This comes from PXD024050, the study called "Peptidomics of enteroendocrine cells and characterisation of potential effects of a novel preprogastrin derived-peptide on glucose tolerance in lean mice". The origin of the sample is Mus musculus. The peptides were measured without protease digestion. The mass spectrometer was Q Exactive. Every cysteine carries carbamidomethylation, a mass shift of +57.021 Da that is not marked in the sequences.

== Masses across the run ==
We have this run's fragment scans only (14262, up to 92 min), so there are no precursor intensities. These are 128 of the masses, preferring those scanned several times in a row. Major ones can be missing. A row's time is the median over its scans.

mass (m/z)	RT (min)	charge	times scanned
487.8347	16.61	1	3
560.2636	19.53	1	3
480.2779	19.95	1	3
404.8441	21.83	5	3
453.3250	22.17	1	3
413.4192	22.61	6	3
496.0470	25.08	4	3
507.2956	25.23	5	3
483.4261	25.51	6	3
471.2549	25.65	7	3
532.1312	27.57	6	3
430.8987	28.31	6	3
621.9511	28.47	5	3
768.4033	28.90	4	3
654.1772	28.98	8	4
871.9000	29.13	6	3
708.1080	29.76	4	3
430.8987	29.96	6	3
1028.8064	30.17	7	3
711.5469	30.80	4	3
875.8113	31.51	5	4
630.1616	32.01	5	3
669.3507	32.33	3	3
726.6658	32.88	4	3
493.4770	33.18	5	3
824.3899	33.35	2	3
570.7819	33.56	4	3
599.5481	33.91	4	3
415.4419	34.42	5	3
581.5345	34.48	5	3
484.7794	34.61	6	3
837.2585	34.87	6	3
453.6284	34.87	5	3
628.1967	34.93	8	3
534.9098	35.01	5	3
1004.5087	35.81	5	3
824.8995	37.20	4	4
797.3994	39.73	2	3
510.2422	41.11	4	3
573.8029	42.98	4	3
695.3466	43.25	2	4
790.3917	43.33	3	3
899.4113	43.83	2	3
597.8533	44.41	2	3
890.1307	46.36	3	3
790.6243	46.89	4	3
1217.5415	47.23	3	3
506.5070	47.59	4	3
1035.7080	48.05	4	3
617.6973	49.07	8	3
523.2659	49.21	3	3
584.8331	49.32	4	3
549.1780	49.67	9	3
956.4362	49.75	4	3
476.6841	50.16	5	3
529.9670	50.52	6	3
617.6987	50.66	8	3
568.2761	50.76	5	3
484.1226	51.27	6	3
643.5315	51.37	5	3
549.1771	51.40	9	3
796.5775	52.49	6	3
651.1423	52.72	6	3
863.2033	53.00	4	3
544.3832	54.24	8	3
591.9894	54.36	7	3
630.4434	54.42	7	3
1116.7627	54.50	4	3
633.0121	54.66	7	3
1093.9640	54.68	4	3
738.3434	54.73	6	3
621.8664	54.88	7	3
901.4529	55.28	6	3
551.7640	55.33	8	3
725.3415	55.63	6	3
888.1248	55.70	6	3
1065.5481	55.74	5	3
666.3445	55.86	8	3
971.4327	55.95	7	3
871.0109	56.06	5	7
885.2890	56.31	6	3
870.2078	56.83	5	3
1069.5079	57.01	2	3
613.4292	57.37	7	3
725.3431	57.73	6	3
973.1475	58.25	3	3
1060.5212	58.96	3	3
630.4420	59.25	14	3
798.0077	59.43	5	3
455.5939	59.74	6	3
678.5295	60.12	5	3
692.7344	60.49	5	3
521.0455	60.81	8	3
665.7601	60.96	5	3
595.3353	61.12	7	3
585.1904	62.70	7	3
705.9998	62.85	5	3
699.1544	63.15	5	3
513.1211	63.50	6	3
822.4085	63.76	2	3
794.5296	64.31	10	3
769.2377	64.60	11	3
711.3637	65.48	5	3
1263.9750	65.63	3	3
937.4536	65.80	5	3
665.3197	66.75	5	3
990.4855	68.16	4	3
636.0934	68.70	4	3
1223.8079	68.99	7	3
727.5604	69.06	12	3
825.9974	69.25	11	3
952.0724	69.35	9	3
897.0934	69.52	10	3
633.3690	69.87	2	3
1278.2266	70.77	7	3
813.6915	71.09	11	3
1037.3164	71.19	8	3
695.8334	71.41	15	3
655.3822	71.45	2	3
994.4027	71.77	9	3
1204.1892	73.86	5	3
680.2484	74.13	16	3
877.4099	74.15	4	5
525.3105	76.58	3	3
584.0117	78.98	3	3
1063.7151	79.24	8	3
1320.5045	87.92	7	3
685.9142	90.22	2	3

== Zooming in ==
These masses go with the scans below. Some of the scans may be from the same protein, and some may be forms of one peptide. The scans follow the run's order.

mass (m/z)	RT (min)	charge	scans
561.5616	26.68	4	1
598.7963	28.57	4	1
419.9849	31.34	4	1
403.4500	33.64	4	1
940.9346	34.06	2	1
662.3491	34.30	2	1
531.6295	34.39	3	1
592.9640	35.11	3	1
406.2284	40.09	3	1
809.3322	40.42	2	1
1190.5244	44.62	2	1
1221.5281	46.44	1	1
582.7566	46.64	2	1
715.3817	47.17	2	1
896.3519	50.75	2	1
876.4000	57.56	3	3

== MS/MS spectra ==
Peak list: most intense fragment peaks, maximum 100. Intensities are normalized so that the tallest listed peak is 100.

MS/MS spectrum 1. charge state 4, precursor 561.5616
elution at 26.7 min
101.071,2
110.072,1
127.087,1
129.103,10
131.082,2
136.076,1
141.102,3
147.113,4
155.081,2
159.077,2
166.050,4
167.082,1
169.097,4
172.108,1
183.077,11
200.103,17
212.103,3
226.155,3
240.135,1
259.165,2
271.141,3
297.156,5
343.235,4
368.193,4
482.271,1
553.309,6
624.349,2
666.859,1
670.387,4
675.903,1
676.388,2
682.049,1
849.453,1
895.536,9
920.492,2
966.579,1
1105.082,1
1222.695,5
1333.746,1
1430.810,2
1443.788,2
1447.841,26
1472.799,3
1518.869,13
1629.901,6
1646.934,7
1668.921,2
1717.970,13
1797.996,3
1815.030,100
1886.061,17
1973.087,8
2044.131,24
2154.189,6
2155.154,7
Top candidate: AQASAPAQAPKGAQAPKGAQAPVK, probability 99%
Peak labels:
1815.030: y19
1447.841: y15
2044.131: y22
1886.061: y20
200.103: b2
1518.869: y16
1717.970: y18
183.077: b2-NH3
129.103: y1-H2O
895.536: y9
1973.087: y21
2155.154: y23-NH3
1646.934: y17
2154.189: y23-H2O
553.309: internal-PKGAQA
1629.901: y17-NH3
297.156: internal-PAQ
1222.695: y13
670.387: y7
169.097: internal-AP
147.113: y1
343.235: y3
368.193: internal-APAQ
271.141: b3
141.102: internal-AP-CO
226.155: internal-PK
1797.996: y19-NH3
101.071: Q immonium
159.077: internal-AS
1430.810: y15-NH3
131.082: internal-AS-CO
172.108: a2
675.903: y14^2
240.135: internal-APA
966.579: y10
682.049: y22^3
482.271: internal-PKGAQ

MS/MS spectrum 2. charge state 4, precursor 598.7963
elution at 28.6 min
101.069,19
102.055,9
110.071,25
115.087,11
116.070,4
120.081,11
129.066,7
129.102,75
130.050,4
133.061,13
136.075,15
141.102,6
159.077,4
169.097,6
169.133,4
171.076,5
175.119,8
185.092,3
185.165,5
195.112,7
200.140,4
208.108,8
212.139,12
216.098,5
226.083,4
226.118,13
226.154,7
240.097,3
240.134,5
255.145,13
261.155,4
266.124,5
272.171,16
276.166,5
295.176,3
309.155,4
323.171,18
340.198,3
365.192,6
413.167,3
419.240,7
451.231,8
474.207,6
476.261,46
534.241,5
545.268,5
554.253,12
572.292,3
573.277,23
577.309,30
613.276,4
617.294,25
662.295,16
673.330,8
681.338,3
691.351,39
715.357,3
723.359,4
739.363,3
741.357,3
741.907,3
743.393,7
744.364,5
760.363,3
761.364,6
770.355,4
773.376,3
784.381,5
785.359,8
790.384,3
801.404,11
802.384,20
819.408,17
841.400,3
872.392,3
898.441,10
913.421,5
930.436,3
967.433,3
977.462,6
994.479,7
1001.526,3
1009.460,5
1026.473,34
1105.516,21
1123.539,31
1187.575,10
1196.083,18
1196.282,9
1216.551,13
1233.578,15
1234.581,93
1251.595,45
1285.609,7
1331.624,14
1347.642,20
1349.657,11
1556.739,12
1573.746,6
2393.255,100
Top candidate: QPHQVPGNHQQPPQQNTGFPR, probability 99%
Peak labels:
476.261: y4
1251.595: b11
691.351: y6
1123.539: b10
577.309: y5
617.294: b11-H2O^2
110.071: H immonium
573.277: b5-NH3
802.384: y7-NH3
101.069: a1
323.171: internal-QPP
819.408: y7
662.295: internal-PGNHQQ
272.171: y2
1233.578: b11-H2O
1331.624: b12-NH3
226.118: b2
255.145: y2-NH3
1556.739: b14-NH3
120.081: F immonium
801.404: y7-H2O
175.119: y1
208.108: b2-H2O
451.231: internal-QQPP
195.112: internal-PP
419.240: y3
474.207: b4-NH3
1573.746: b14
365.192: internal-HQV
977.462: b9-H2O
266.124: internal-HQ
216.098: internal-NT
534.241: internal-PGNHQ
723.359: b13^2
159.077: internal-TG
572.292: b5-H2O
841.400: b8-NH3
930.436: y8-NH3

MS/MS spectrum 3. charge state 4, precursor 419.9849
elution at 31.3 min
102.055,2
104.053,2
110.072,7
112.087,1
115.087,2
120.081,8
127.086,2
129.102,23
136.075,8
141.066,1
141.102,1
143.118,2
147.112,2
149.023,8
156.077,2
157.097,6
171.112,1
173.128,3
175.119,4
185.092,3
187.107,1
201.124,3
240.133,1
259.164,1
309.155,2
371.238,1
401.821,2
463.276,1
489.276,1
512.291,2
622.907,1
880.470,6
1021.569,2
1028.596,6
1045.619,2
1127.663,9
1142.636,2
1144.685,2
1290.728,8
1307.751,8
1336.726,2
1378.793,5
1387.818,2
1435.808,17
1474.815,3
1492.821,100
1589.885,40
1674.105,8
Top candidate: SPGGAYVTRSSAVRLR, probability 99%
Peak labels:
1492.821: y14
1589.885: y15
1435.808: y13
1127.663: y10-NH3
136.075: Y immonium
1290.728: y11-NH3
1307.751: y11
157.097: a2
1028.596: y9-NH3
1378.793: y12
175.119: y1
1474.815: y14-H2O
173.128: internal-VT-CO
201.124: internal-VT
185.092: b2
143.118: internal-AV-CO
1144.685: y10
1045.619: y9
112.087: R-NH3 immonium
171.112: internal-AV

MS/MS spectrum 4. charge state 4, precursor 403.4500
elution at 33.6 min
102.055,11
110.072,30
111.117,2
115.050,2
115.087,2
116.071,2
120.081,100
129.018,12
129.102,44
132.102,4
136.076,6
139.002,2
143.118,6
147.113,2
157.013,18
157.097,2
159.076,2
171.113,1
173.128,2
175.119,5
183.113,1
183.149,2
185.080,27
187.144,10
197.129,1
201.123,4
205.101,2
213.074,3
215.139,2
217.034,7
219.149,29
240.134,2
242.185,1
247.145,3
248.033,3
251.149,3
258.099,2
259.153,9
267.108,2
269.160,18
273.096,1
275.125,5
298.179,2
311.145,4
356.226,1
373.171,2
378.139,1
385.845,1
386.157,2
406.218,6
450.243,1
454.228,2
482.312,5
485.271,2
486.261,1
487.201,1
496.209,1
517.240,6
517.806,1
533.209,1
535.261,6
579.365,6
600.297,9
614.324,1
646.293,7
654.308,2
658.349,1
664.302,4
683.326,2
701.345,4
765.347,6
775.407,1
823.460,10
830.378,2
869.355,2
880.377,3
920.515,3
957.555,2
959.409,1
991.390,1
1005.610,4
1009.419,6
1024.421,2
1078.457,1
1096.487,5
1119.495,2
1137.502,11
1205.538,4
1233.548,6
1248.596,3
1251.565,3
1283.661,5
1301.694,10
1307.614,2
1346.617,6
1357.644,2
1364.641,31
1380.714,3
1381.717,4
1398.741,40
Top candidate: FVGGIKEDTEEHHL, probability 99%
Peak labels:
120.081: F immonium
129.102: internal-VG-CO
1364.641: y12
110.072: H immonium
219.149: a2
269.160: y2
102.055: E immonium
1137.502: y9
646.293: y5-H2O
1346.617: y12-H2O
136.076: y3^3
406.218: y3
535.261: y4
143.118: internal-GI-CO
1009.419: y8
765.347: y6
275.125: internal-HH
664.302: y5
132.102: y1
251.149: y2-H2O
247.145: b2
880.377: y7
1119.495: y9-H2O
1307.614: y11
157.097: internal-VG
373.171: internal-KED
654.308: y11^2
115.050: internal-GG
267.108: internal-EH
171.113: internal-GI
496.209: y8-H2O^2
242.185: internal-IK
356.226: internal-GGIK
533.209: internal-EEHH

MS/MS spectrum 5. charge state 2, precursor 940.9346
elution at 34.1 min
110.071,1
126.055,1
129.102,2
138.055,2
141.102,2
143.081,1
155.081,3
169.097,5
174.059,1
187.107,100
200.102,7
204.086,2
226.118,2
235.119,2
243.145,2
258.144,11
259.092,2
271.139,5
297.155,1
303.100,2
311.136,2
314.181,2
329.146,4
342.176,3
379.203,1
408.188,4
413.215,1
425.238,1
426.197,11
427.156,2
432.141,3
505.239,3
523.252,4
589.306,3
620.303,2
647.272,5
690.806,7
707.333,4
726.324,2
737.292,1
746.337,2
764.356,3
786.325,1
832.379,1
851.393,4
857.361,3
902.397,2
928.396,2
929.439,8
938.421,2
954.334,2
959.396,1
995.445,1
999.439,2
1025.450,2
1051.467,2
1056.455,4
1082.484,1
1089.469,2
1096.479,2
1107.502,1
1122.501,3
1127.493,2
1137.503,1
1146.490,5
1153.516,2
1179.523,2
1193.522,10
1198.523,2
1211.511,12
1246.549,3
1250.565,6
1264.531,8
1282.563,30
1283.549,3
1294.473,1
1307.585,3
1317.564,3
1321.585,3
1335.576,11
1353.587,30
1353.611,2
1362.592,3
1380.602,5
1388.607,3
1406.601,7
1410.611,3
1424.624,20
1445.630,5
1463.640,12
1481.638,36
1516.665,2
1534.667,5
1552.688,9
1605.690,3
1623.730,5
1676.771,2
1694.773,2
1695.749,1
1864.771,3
Top candidate: SSGPPPPSGSSGSEAAAGAAAPA, probability 99%
Peak labels:
187.107: y2
1481.638: b18
1353.587: b16
1282.563: b15
1424.624: b17
1463.640: b18-H2O
1211.511: b14
258.144: y3
1335.576: b16-H2O
426.197: b5
1193.522: b14-H2O
1552.688: b19
1264.531: b15-H2O
1406.601: b17-H2O
200.102: internal-AAG
1534.667: b19-H2O
271.139: internal-AAAG
169.097: y2-H2O
1623.730: b20
707.333: b8
523.252: b6
329.146: b4
851.393: b10
408.188: b5-H2O
1605.690: b20-H2O
764.356: b9
505.239: b6-H2O
155.081: internal-GP
938.421: b11
1694.773: b21
620.303: b7
311.136: b4-H2O
746.337: b9-H2O
1676.771: b21-H2O
143.081: internal-AA
995.445: b12
1082.484: b13

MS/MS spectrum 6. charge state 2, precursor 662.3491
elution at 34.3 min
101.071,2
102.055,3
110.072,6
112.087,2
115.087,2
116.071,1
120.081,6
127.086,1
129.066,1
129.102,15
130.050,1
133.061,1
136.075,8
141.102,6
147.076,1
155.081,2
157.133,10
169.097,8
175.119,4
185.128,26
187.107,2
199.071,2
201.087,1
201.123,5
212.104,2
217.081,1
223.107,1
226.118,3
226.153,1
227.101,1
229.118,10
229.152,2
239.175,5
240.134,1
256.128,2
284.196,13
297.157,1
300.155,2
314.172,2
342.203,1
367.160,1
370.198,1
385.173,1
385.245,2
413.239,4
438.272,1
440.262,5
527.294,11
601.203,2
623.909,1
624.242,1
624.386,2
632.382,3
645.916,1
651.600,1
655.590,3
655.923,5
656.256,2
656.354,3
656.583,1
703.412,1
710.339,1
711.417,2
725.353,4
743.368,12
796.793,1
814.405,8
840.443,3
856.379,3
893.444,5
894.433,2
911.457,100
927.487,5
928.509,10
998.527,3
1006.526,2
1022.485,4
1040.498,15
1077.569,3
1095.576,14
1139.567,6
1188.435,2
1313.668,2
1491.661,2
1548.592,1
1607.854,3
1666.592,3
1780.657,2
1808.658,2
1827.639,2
Top candidate: ALVEPASESPRPA, probability 99%
Peak labels:
911.457: y9
185.128: b2
1040.498: y10
284.196: b3
743.368: y7
527.294: y5
229.118: internal-VE
157.133: a2
814.405: y8
169.097: y2-H2O
1139.567: y11
440.262: y4
893.444: y9-H2O
201.123: internal-VE-CO
725.353: y7-H2O
1022.485: y10-H2O
413.239: b4
102.055: E immonium
187.107: y2
385.245: a4
894.433: y9-NH3
199.071: internal-SE-H2O
256.128: internal-PAS
112.087: R-NH3 immonium
217.081: internal-SE
227.101: internal-EP
385.173: internal-EPAS
342.203: internal-LVE

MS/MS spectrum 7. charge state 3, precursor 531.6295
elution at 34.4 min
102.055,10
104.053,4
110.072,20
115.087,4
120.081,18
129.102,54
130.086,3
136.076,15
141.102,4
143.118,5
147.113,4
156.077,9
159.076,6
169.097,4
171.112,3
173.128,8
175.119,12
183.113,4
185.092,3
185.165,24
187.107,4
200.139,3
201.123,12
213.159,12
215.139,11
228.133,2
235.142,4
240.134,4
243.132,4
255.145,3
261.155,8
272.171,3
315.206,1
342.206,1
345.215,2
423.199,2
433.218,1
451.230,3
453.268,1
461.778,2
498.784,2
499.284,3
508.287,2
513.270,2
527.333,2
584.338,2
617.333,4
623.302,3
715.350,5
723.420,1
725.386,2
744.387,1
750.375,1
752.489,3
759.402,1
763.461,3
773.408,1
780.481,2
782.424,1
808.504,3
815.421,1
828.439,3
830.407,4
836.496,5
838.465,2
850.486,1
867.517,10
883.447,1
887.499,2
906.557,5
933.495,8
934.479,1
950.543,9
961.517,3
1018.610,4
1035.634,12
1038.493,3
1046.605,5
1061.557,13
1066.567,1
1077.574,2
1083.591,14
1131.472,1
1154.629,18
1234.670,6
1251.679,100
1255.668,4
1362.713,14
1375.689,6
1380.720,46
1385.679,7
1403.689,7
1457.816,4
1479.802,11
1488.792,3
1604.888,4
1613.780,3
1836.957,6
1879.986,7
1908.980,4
Top candidate: LVEPASESPRPALAR, probability 99%
Peak labels:
1251.679: y12
1380.720: y13
185.165: a2
1154.629: y11
1362.713: y13-H2O
1083.591: y10
213.159: b2
175.119: y1
1479.802: y14
867.517: y8
102.055: E immonium
159.076: internal-AS
1234.670: y12-NH3
169.097: internal-PA
141.102: internal-PA-CO
617.333: y12-H2O^2
185.092: internal-SP
763.461: y7-NH3
527.333: y5
498.784: y9^2
780.481: y7
342.206: b3
850.486: y8-NH3
1066.567: b10

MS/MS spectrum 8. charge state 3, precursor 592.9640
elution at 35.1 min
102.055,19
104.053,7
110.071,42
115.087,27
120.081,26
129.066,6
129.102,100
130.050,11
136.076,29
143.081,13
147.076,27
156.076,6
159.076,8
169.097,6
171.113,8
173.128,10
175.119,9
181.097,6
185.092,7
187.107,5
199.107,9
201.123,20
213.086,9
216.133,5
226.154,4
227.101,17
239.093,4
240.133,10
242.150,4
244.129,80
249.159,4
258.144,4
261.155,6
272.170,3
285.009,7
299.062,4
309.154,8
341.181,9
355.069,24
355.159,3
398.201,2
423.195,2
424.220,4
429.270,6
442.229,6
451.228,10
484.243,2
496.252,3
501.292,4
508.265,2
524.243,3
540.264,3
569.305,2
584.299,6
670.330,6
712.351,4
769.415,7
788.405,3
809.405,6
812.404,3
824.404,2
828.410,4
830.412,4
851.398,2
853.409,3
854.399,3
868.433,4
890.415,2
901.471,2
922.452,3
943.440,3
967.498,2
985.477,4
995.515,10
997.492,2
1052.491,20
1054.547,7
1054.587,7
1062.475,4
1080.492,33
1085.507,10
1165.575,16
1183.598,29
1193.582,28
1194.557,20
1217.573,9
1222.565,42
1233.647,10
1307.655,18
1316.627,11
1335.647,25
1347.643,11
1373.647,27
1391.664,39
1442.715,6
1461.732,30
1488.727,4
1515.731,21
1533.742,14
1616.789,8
Top candidate: AAPDKTEVTGDHIPTPQ, probability 99%
Peak labels:
244.129: y2
1222.565: b12
110.071: H immonium
1193.582: y11
115.087: a2
147.076: y1
1335.647: b13
1515.731: b15-H2O
102.055: E immonium
1307.655: a13
227.101: y2-NH3
1533.742: b15
143.081: b2
130.050: y1-NH3
240.133: b3
1085.507: b11
341.181: internal-PDK
1616.789: y15-H2O
129.066: y1-H2O
584.299: b6
442.229: y4
424.220: y4-H2O
258.144: internal-VTG
812.404: b8
853.409: y16^2
355.159: b4
398.201: b8-NH3^2
423.195: internal-GDHI

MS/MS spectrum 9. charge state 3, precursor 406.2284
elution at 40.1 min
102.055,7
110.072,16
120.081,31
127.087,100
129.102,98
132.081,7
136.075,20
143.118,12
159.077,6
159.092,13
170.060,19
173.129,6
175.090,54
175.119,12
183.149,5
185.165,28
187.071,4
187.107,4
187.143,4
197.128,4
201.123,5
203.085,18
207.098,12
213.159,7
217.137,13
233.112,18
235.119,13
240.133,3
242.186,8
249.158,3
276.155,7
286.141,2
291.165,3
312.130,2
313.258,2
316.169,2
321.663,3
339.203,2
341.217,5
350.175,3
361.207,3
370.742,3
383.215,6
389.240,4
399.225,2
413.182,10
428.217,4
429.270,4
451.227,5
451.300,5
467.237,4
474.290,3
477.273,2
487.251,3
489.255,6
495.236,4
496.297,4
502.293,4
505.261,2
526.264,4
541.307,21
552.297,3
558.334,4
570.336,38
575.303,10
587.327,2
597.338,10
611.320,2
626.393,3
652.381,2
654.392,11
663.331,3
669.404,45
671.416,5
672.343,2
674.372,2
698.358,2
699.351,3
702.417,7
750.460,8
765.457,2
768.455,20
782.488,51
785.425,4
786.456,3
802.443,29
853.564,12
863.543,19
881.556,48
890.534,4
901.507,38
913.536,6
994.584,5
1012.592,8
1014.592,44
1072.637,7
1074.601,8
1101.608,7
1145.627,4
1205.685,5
Top candidate: TTLINTLSGLSP, probability 30%
Peak labels:
1014.592: b10
901.507: b9
1101.608: b11
429.270: b4
674.372: y7

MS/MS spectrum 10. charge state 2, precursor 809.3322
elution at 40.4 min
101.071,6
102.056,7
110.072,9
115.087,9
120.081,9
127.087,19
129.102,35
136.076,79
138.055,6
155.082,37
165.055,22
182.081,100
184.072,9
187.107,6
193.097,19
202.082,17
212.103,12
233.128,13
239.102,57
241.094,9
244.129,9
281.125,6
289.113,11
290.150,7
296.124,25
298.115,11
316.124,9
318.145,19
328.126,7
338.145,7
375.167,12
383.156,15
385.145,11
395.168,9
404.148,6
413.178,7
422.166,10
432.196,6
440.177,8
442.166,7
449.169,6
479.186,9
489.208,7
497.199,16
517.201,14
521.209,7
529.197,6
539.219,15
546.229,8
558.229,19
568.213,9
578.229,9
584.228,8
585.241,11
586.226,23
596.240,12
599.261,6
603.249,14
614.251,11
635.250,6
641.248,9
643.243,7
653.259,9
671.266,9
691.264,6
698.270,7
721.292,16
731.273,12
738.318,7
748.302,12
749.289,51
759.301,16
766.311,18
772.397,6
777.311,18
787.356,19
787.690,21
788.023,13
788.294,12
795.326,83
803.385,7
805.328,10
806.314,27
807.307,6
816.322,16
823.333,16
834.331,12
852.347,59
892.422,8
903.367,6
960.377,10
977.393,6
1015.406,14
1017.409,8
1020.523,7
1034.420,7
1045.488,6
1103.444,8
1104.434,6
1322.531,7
Top candidate: GPYGGGNYGPGGSGGSGGY, probability 99%
Peak labels:
182.081: y1
795.326: y10
136.076: Y immonium
852.347: y11
239.102: y2
749.289: b8-NH3
155.082: b2
806.314: b9-NH3
296.124: y3
586.226: b7-NH3
318.145: b3
127.087: a2
777.311: y10-H2O
766.311: b8
202.082: internal-GGS
823.333: b9
497.199: y6
383.156: y4
1015.406: y12
603.249: b7
212.103: internal-GPG
375.167: b4
834.331: y11-H2O
748.302: b8-H2O
289.113: internal-SGGS
585.241: b7-H2O
960.377: b11-NH3
805.328: b9-H2O
422.166: y5-H2O
184.072: internal-GGS-H2O
641.248: y8
479.186: y6-H2O
584.228: y7
1103.444: b13-H2O
440.177: y5
546.229: internal-PYGGGN
1017.409: b12-NH3
698.270: y9
738.318: a8
1322.531: b16
489.208: b6
413.178: internal-PGGSGG
290.150: a3
1034.420: b12
977.393: b11
432.196: b5
1104.434: b13-NH3
903.367: b10-NH3

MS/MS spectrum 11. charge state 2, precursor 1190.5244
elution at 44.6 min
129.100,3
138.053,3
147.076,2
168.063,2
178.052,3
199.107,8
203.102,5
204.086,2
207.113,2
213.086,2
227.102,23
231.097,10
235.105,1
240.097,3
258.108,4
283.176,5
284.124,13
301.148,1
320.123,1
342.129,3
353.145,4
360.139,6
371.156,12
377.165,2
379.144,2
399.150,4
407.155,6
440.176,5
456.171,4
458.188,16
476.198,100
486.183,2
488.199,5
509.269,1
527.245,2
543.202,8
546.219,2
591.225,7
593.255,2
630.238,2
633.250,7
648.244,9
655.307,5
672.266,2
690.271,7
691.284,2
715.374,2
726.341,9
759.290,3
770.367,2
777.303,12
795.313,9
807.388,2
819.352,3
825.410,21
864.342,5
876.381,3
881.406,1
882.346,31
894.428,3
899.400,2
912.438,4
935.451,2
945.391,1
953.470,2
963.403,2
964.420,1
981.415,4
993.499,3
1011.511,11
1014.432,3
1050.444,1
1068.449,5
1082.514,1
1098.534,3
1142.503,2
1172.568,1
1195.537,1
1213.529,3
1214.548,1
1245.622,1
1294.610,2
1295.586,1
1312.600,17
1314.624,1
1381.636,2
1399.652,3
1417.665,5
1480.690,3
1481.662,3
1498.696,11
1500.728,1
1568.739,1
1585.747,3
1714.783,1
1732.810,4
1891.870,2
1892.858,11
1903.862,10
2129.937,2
Top candidate: TEEQPGKEDQAVSVSFGDPEGSS, probability 99%
Peak labels:
476.198: y5
882.346: y9
227.102: internal-PE
1312.600: b12
458.188: y5-H2O
284.124: internal-PEG
371.156: internal-PEGS
777.303: y8-H2O
1498.696: b14
1892.858: y19
231.097: b2
795.313: y8
648.244: y7
199.107: internal-PE-CO
591.225: y6
360.139: b3
407.155: internal-SFGD
1068.449: y11
488.199: b4
283.176: internal-PGK
864.342: y9-H2O
655.307: internal-PGKEDQ
203.102: a2
399.150: internal-GDPE
981.415: y10
258.108: internal-EQ
1732.810: b16
1213.529: b11
1480.690: b14-H2O
240.097: internal-EQ-H2O
342.129: b3-H2O
1014.432: b9
1585.747: b15
1399.652: b13
899.400: b8
1142.503: b10
527.245: internal-PGKED
963.403: y10-H2O
1381.636: b13-H2O
213.086: b2-H2O
630.238: y7-H2O
379.144: y4
207.113: internal-SF-CO
770.367: b7
881.406: b8-H2O
235.105: internal-SF
320.123: internal-FGD
1195.537: b11-H2O
1050.444: y11-H2O
1295.586: b12-NH3
1714.783: b16-H2O

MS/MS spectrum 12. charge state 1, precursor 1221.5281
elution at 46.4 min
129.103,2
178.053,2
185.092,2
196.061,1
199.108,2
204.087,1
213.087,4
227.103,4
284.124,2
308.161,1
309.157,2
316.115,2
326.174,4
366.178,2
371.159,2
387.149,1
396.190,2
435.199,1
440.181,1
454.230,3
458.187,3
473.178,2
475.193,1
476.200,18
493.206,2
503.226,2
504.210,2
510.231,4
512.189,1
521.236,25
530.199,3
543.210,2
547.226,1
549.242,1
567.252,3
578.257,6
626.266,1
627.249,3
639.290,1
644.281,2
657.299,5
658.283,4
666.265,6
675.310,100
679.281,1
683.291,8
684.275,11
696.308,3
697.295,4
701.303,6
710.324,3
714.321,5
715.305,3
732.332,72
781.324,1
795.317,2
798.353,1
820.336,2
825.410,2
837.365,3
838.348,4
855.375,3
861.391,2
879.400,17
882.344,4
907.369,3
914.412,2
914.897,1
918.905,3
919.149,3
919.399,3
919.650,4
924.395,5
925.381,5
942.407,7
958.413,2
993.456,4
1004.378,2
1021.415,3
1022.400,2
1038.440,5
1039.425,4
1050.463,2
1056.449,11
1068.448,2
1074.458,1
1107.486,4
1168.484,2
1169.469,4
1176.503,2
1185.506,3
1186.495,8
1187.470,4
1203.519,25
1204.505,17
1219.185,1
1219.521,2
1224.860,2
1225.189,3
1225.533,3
Top candidate: GGGGNFGPGPGSNF, probability 99%
Peak labels:
675.310: y7
732.332: y8
521.236: y5
1203.519: prec-H2O
1204.505: prec-NH3
879.400: y9
684.275: b9-NH3
1056.449: b13
683.291: b9-H2O
942.407: b12
578.257: y6
701.303: b9
714.321: y8-H2O
924.395: b12-H2O
657.299: y7-H2O
925.381: b12-NH3
1038.440: b13-H2O
510.231: internal-PGPGSN
838.348: b11-NH3
1039.425: b13-NH3
1107.486: y12
658.283: y7-NH3
530.199: b7-NH3
855.375: b11
837.365: b11-H2O
627.249: b8-NH3
715.305: y8-NH3
1050.463: y11
396.190: internal-PGPGS
861.391: y9-H2O
309.157: internal-GPGP
914.412: a12
644.281: b8
781.324: b10-NH3
547.226: b7
626.266: b8-H2O
798.353: b10

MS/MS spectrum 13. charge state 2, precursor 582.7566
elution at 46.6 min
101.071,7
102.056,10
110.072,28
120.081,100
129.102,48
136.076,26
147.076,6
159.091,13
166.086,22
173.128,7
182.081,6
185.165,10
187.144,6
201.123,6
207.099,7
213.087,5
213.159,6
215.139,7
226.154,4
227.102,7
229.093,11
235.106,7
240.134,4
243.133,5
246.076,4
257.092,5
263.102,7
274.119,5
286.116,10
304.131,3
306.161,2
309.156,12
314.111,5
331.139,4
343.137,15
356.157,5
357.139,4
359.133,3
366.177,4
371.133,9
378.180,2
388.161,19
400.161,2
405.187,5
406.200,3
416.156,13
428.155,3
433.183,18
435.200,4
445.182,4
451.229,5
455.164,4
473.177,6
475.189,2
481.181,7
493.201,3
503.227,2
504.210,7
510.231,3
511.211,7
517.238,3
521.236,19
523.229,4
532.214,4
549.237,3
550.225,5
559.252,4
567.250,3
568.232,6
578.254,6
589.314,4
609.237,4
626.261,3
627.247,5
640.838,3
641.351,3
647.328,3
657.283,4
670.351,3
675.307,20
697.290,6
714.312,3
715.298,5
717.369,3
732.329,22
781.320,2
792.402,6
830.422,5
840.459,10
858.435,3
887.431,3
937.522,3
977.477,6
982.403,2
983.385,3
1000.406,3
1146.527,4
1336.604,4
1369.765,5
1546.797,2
Relative to scan 12, this peptide measures about 57.02 Da lighter. Recurring here: scan 12's y5, y6, y7 and y8.
Top candidate: GGGNFGPGPGSNF, probability 99%
Peak labels:
120.081: F immonium
166.086: y1
732.329: y8
675.307: y7
521.236: y5
433.183: b5
416.156: b5-NH3
309.156: internal-GPGP
229.093: internal-GGN
286.116: b4
263.102: y2-NH3
504.210: y5-NH3
578.254: y6
473.177: b6-NH3
405.187: a5
715.298: y8-NH3
627.247: b8-NH3
356.157: internal-PGSN
510.231: internal-PGPGSN
626.261: b8-H2O
714.312: y8-H2O
982.403: b12-NH3
781.320: b10-NH3
503.227: y5-H2O

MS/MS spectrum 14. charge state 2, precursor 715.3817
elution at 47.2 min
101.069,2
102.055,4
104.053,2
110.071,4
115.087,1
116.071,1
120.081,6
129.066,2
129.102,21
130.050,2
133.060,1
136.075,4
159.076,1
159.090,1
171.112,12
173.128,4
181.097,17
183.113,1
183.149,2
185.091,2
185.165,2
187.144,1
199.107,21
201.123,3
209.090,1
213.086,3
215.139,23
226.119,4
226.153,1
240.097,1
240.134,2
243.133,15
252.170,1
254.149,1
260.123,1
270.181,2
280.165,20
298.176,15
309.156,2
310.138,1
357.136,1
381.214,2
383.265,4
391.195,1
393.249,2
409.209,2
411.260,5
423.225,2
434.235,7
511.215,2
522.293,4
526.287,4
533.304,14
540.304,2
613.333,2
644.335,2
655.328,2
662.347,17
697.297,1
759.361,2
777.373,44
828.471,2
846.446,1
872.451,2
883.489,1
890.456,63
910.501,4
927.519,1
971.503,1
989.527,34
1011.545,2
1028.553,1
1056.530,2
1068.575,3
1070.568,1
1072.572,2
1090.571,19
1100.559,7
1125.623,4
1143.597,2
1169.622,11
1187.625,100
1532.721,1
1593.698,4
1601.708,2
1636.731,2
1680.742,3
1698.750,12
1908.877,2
Top candidate: LEPTVIDEVRTGT, probability 99%
Peak labels:
1187.625: y11
890.456: y8
777.373: y7
989.527: y9
215.139: a2
199.107: internal-PT
280.165: internal-PTV-H2O
1090.571: y10
181.097: internal-PT-H2O
662.347: y6
243.133: b2
298.176: internal-PTV
533.304: y5
171.112: internal-PT-CO
1169.622: y11-H2O
434.235: y4
411.260: internal-PTVI
102.055: y1-H2O
173.128: internal-TV-CO
522.293: b5-H2O
526.287: internal-PTVID
201.123: internal-TV
644.335: y6-H2O
872.451: y8-H2O
423.225: b4-H2O
540.304: b5
759.361: y7-H2O
655.328: internal-PTVIDE
183.113: internal-TV-H2O
260.123: y3-H2O
159.076: y2-H2O

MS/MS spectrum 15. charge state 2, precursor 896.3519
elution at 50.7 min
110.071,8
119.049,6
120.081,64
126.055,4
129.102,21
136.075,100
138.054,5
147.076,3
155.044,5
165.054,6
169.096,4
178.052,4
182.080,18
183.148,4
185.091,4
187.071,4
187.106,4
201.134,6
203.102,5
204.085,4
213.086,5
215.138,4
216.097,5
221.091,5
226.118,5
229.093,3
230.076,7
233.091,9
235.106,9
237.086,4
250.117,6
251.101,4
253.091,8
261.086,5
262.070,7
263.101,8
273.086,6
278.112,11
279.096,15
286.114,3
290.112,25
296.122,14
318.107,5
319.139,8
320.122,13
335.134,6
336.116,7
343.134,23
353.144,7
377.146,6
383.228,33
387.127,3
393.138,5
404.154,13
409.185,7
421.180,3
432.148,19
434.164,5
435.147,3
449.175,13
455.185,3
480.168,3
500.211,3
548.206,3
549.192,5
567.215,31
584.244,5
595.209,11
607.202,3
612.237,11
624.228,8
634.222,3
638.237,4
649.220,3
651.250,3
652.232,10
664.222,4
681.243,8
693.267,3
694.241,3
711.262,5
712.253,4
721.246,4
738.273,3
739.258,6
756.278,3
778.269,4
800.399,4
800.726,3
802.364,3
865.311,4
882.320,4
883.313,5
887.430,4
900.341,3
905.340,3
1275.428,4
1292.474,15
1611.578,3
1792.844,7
Top candidate: YGGGNYGSGSYNDFGNY, probability 99%
Peak labels:
136.075: Y immonium
120.081: F immonium
432.148: b5-NH3
182.080: y1
279.096: y2-NH3
1292.474: b13
296.122: y2
449.175: b5
320.122: internal-DFG
612.237: b6
595.209: b6-NH3
278.112: b3
652.232: b7-NH3
235.106: internal-DF-CO
233.091: internal-SY-H2O
319.139: internal-FGN
263.101: internal-DF
336.116: y3-NH3
353.144: y3
230.076: internal-ND
335.134: b4
377.146: internal-NDF
739.258: b8-NH3
250.117: a3
221.091: b2
584.244: a6
434.164: internal-NDFG
393.138: internal-YND
883.313: b10-NH3
251.101: internal-SY
712.253: y6-NH3
421.180: a5
286.114: internal-GGGN
229.093: internal-GGN
1611.578: y16-NH3
500.211: y4
738.273: b8-H2O
651.250: b7-H2O
480.168: internal-SYND
900.341: b10

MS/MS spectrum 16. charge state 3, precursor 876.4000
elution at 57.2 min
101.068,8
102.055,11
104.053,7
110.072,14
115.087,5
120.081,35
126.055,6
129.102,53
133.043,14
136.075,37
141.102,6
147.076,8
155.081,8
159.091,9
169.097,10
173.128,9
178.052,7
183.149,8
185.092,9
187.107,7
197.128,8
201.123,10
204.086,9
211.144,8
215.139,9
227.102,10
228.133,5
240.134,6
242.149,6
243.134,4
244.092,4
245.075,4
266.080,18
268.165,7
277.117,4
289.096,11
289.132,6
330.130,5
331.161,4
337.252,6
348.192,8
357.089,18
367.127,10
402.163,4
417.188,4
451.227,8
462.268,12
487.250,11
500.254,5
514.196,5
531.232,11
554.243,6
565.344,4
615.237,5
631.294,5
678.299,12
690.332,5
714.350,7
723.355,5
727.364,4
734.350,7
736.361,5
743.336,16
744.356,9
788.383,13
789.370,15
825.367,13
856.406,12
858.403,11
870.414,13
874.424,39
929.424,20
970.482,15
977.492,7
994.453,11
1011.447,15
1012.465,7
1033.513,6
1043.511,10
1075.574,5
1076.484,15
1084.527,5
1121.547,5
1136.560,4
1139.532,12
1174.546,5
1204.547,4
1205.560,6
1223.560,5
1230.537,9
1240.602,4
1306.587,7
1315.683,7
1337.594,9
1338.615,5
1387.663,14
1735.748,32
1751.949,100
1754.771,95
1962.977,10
Top candidate: not identified

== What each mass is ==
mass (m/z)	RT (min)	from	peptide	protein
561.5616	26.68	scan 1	AQASAPAQAPKGAQAPKGAQAPVK	Rpl29
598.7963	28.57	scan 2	QPHQVPGNHQQPPQQNTGFPR	Caprin1
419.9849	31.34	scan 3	SPGGAYVTRSSAVRLR	Vim
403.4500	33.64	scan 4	FVGGIKEDTEEHHL	Hnrnpa2b1 (or a close relative)
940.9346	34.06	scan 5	SSGPPPPSGSSGSEAAAGAAAPA	Caprin1
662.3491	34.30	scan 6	ALVEPASESPRPA	Nherf1
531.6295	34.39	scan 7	LVEPASESPRPALAR	Nherf1
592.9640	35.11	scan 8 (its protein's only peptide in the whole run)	AAPDKTEVTGDHIPTPQ	Arpp19 (rests on one peptide)
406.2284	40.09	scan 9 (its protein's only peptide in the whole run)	TTLINTLSGLSP (only a guess)	Abca9, if the peptide is right (rests on one peptide)
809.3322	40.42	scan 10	GPYGGGNYGPGGSGGSGGY	Hnrnpa2b1
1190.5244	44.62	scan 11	TEEQPGKEDQAVSVSFGDPEGSS	Defa23
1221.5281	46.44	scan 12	GGGGNFGPGPGSNF	Hnrnpa2b1
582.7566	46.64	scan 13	GGGNFGPGPGSNF	Hnrnpa2b1
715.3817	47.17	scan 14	LEPTVIDEVRTGT	Tuba1b (or a close relative)
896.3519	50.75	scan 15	YGGGNYGSGSYNDFGNY	Hnrnpa2b1
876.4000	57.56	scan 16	no label	-

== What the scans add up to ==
- Scans 2 and 5: 2 peptides of Caprin-1 (Caprin1, Q60865). These scans cover residues 14-36 and 577-597 of its 707 residues.
- Scans 4, 10, 12, 13 and 15: 5 peptides of Heterogeneous nuclear ribonucleoproteins A2/B1 (Hnrnpa2b1, O88569). These scans cover residues 115-128, 214-227, 290-306 and 329-347 of its 353 residues. 1 of the peptides could also come from a close relative.
- Scans 6 and 7: 2 peptides of Na(+)/H(+) exchange regulatory cofactor NHE-RF1 (Nherf1, P70441). These scans cover residues 267-282 of its 355 residues.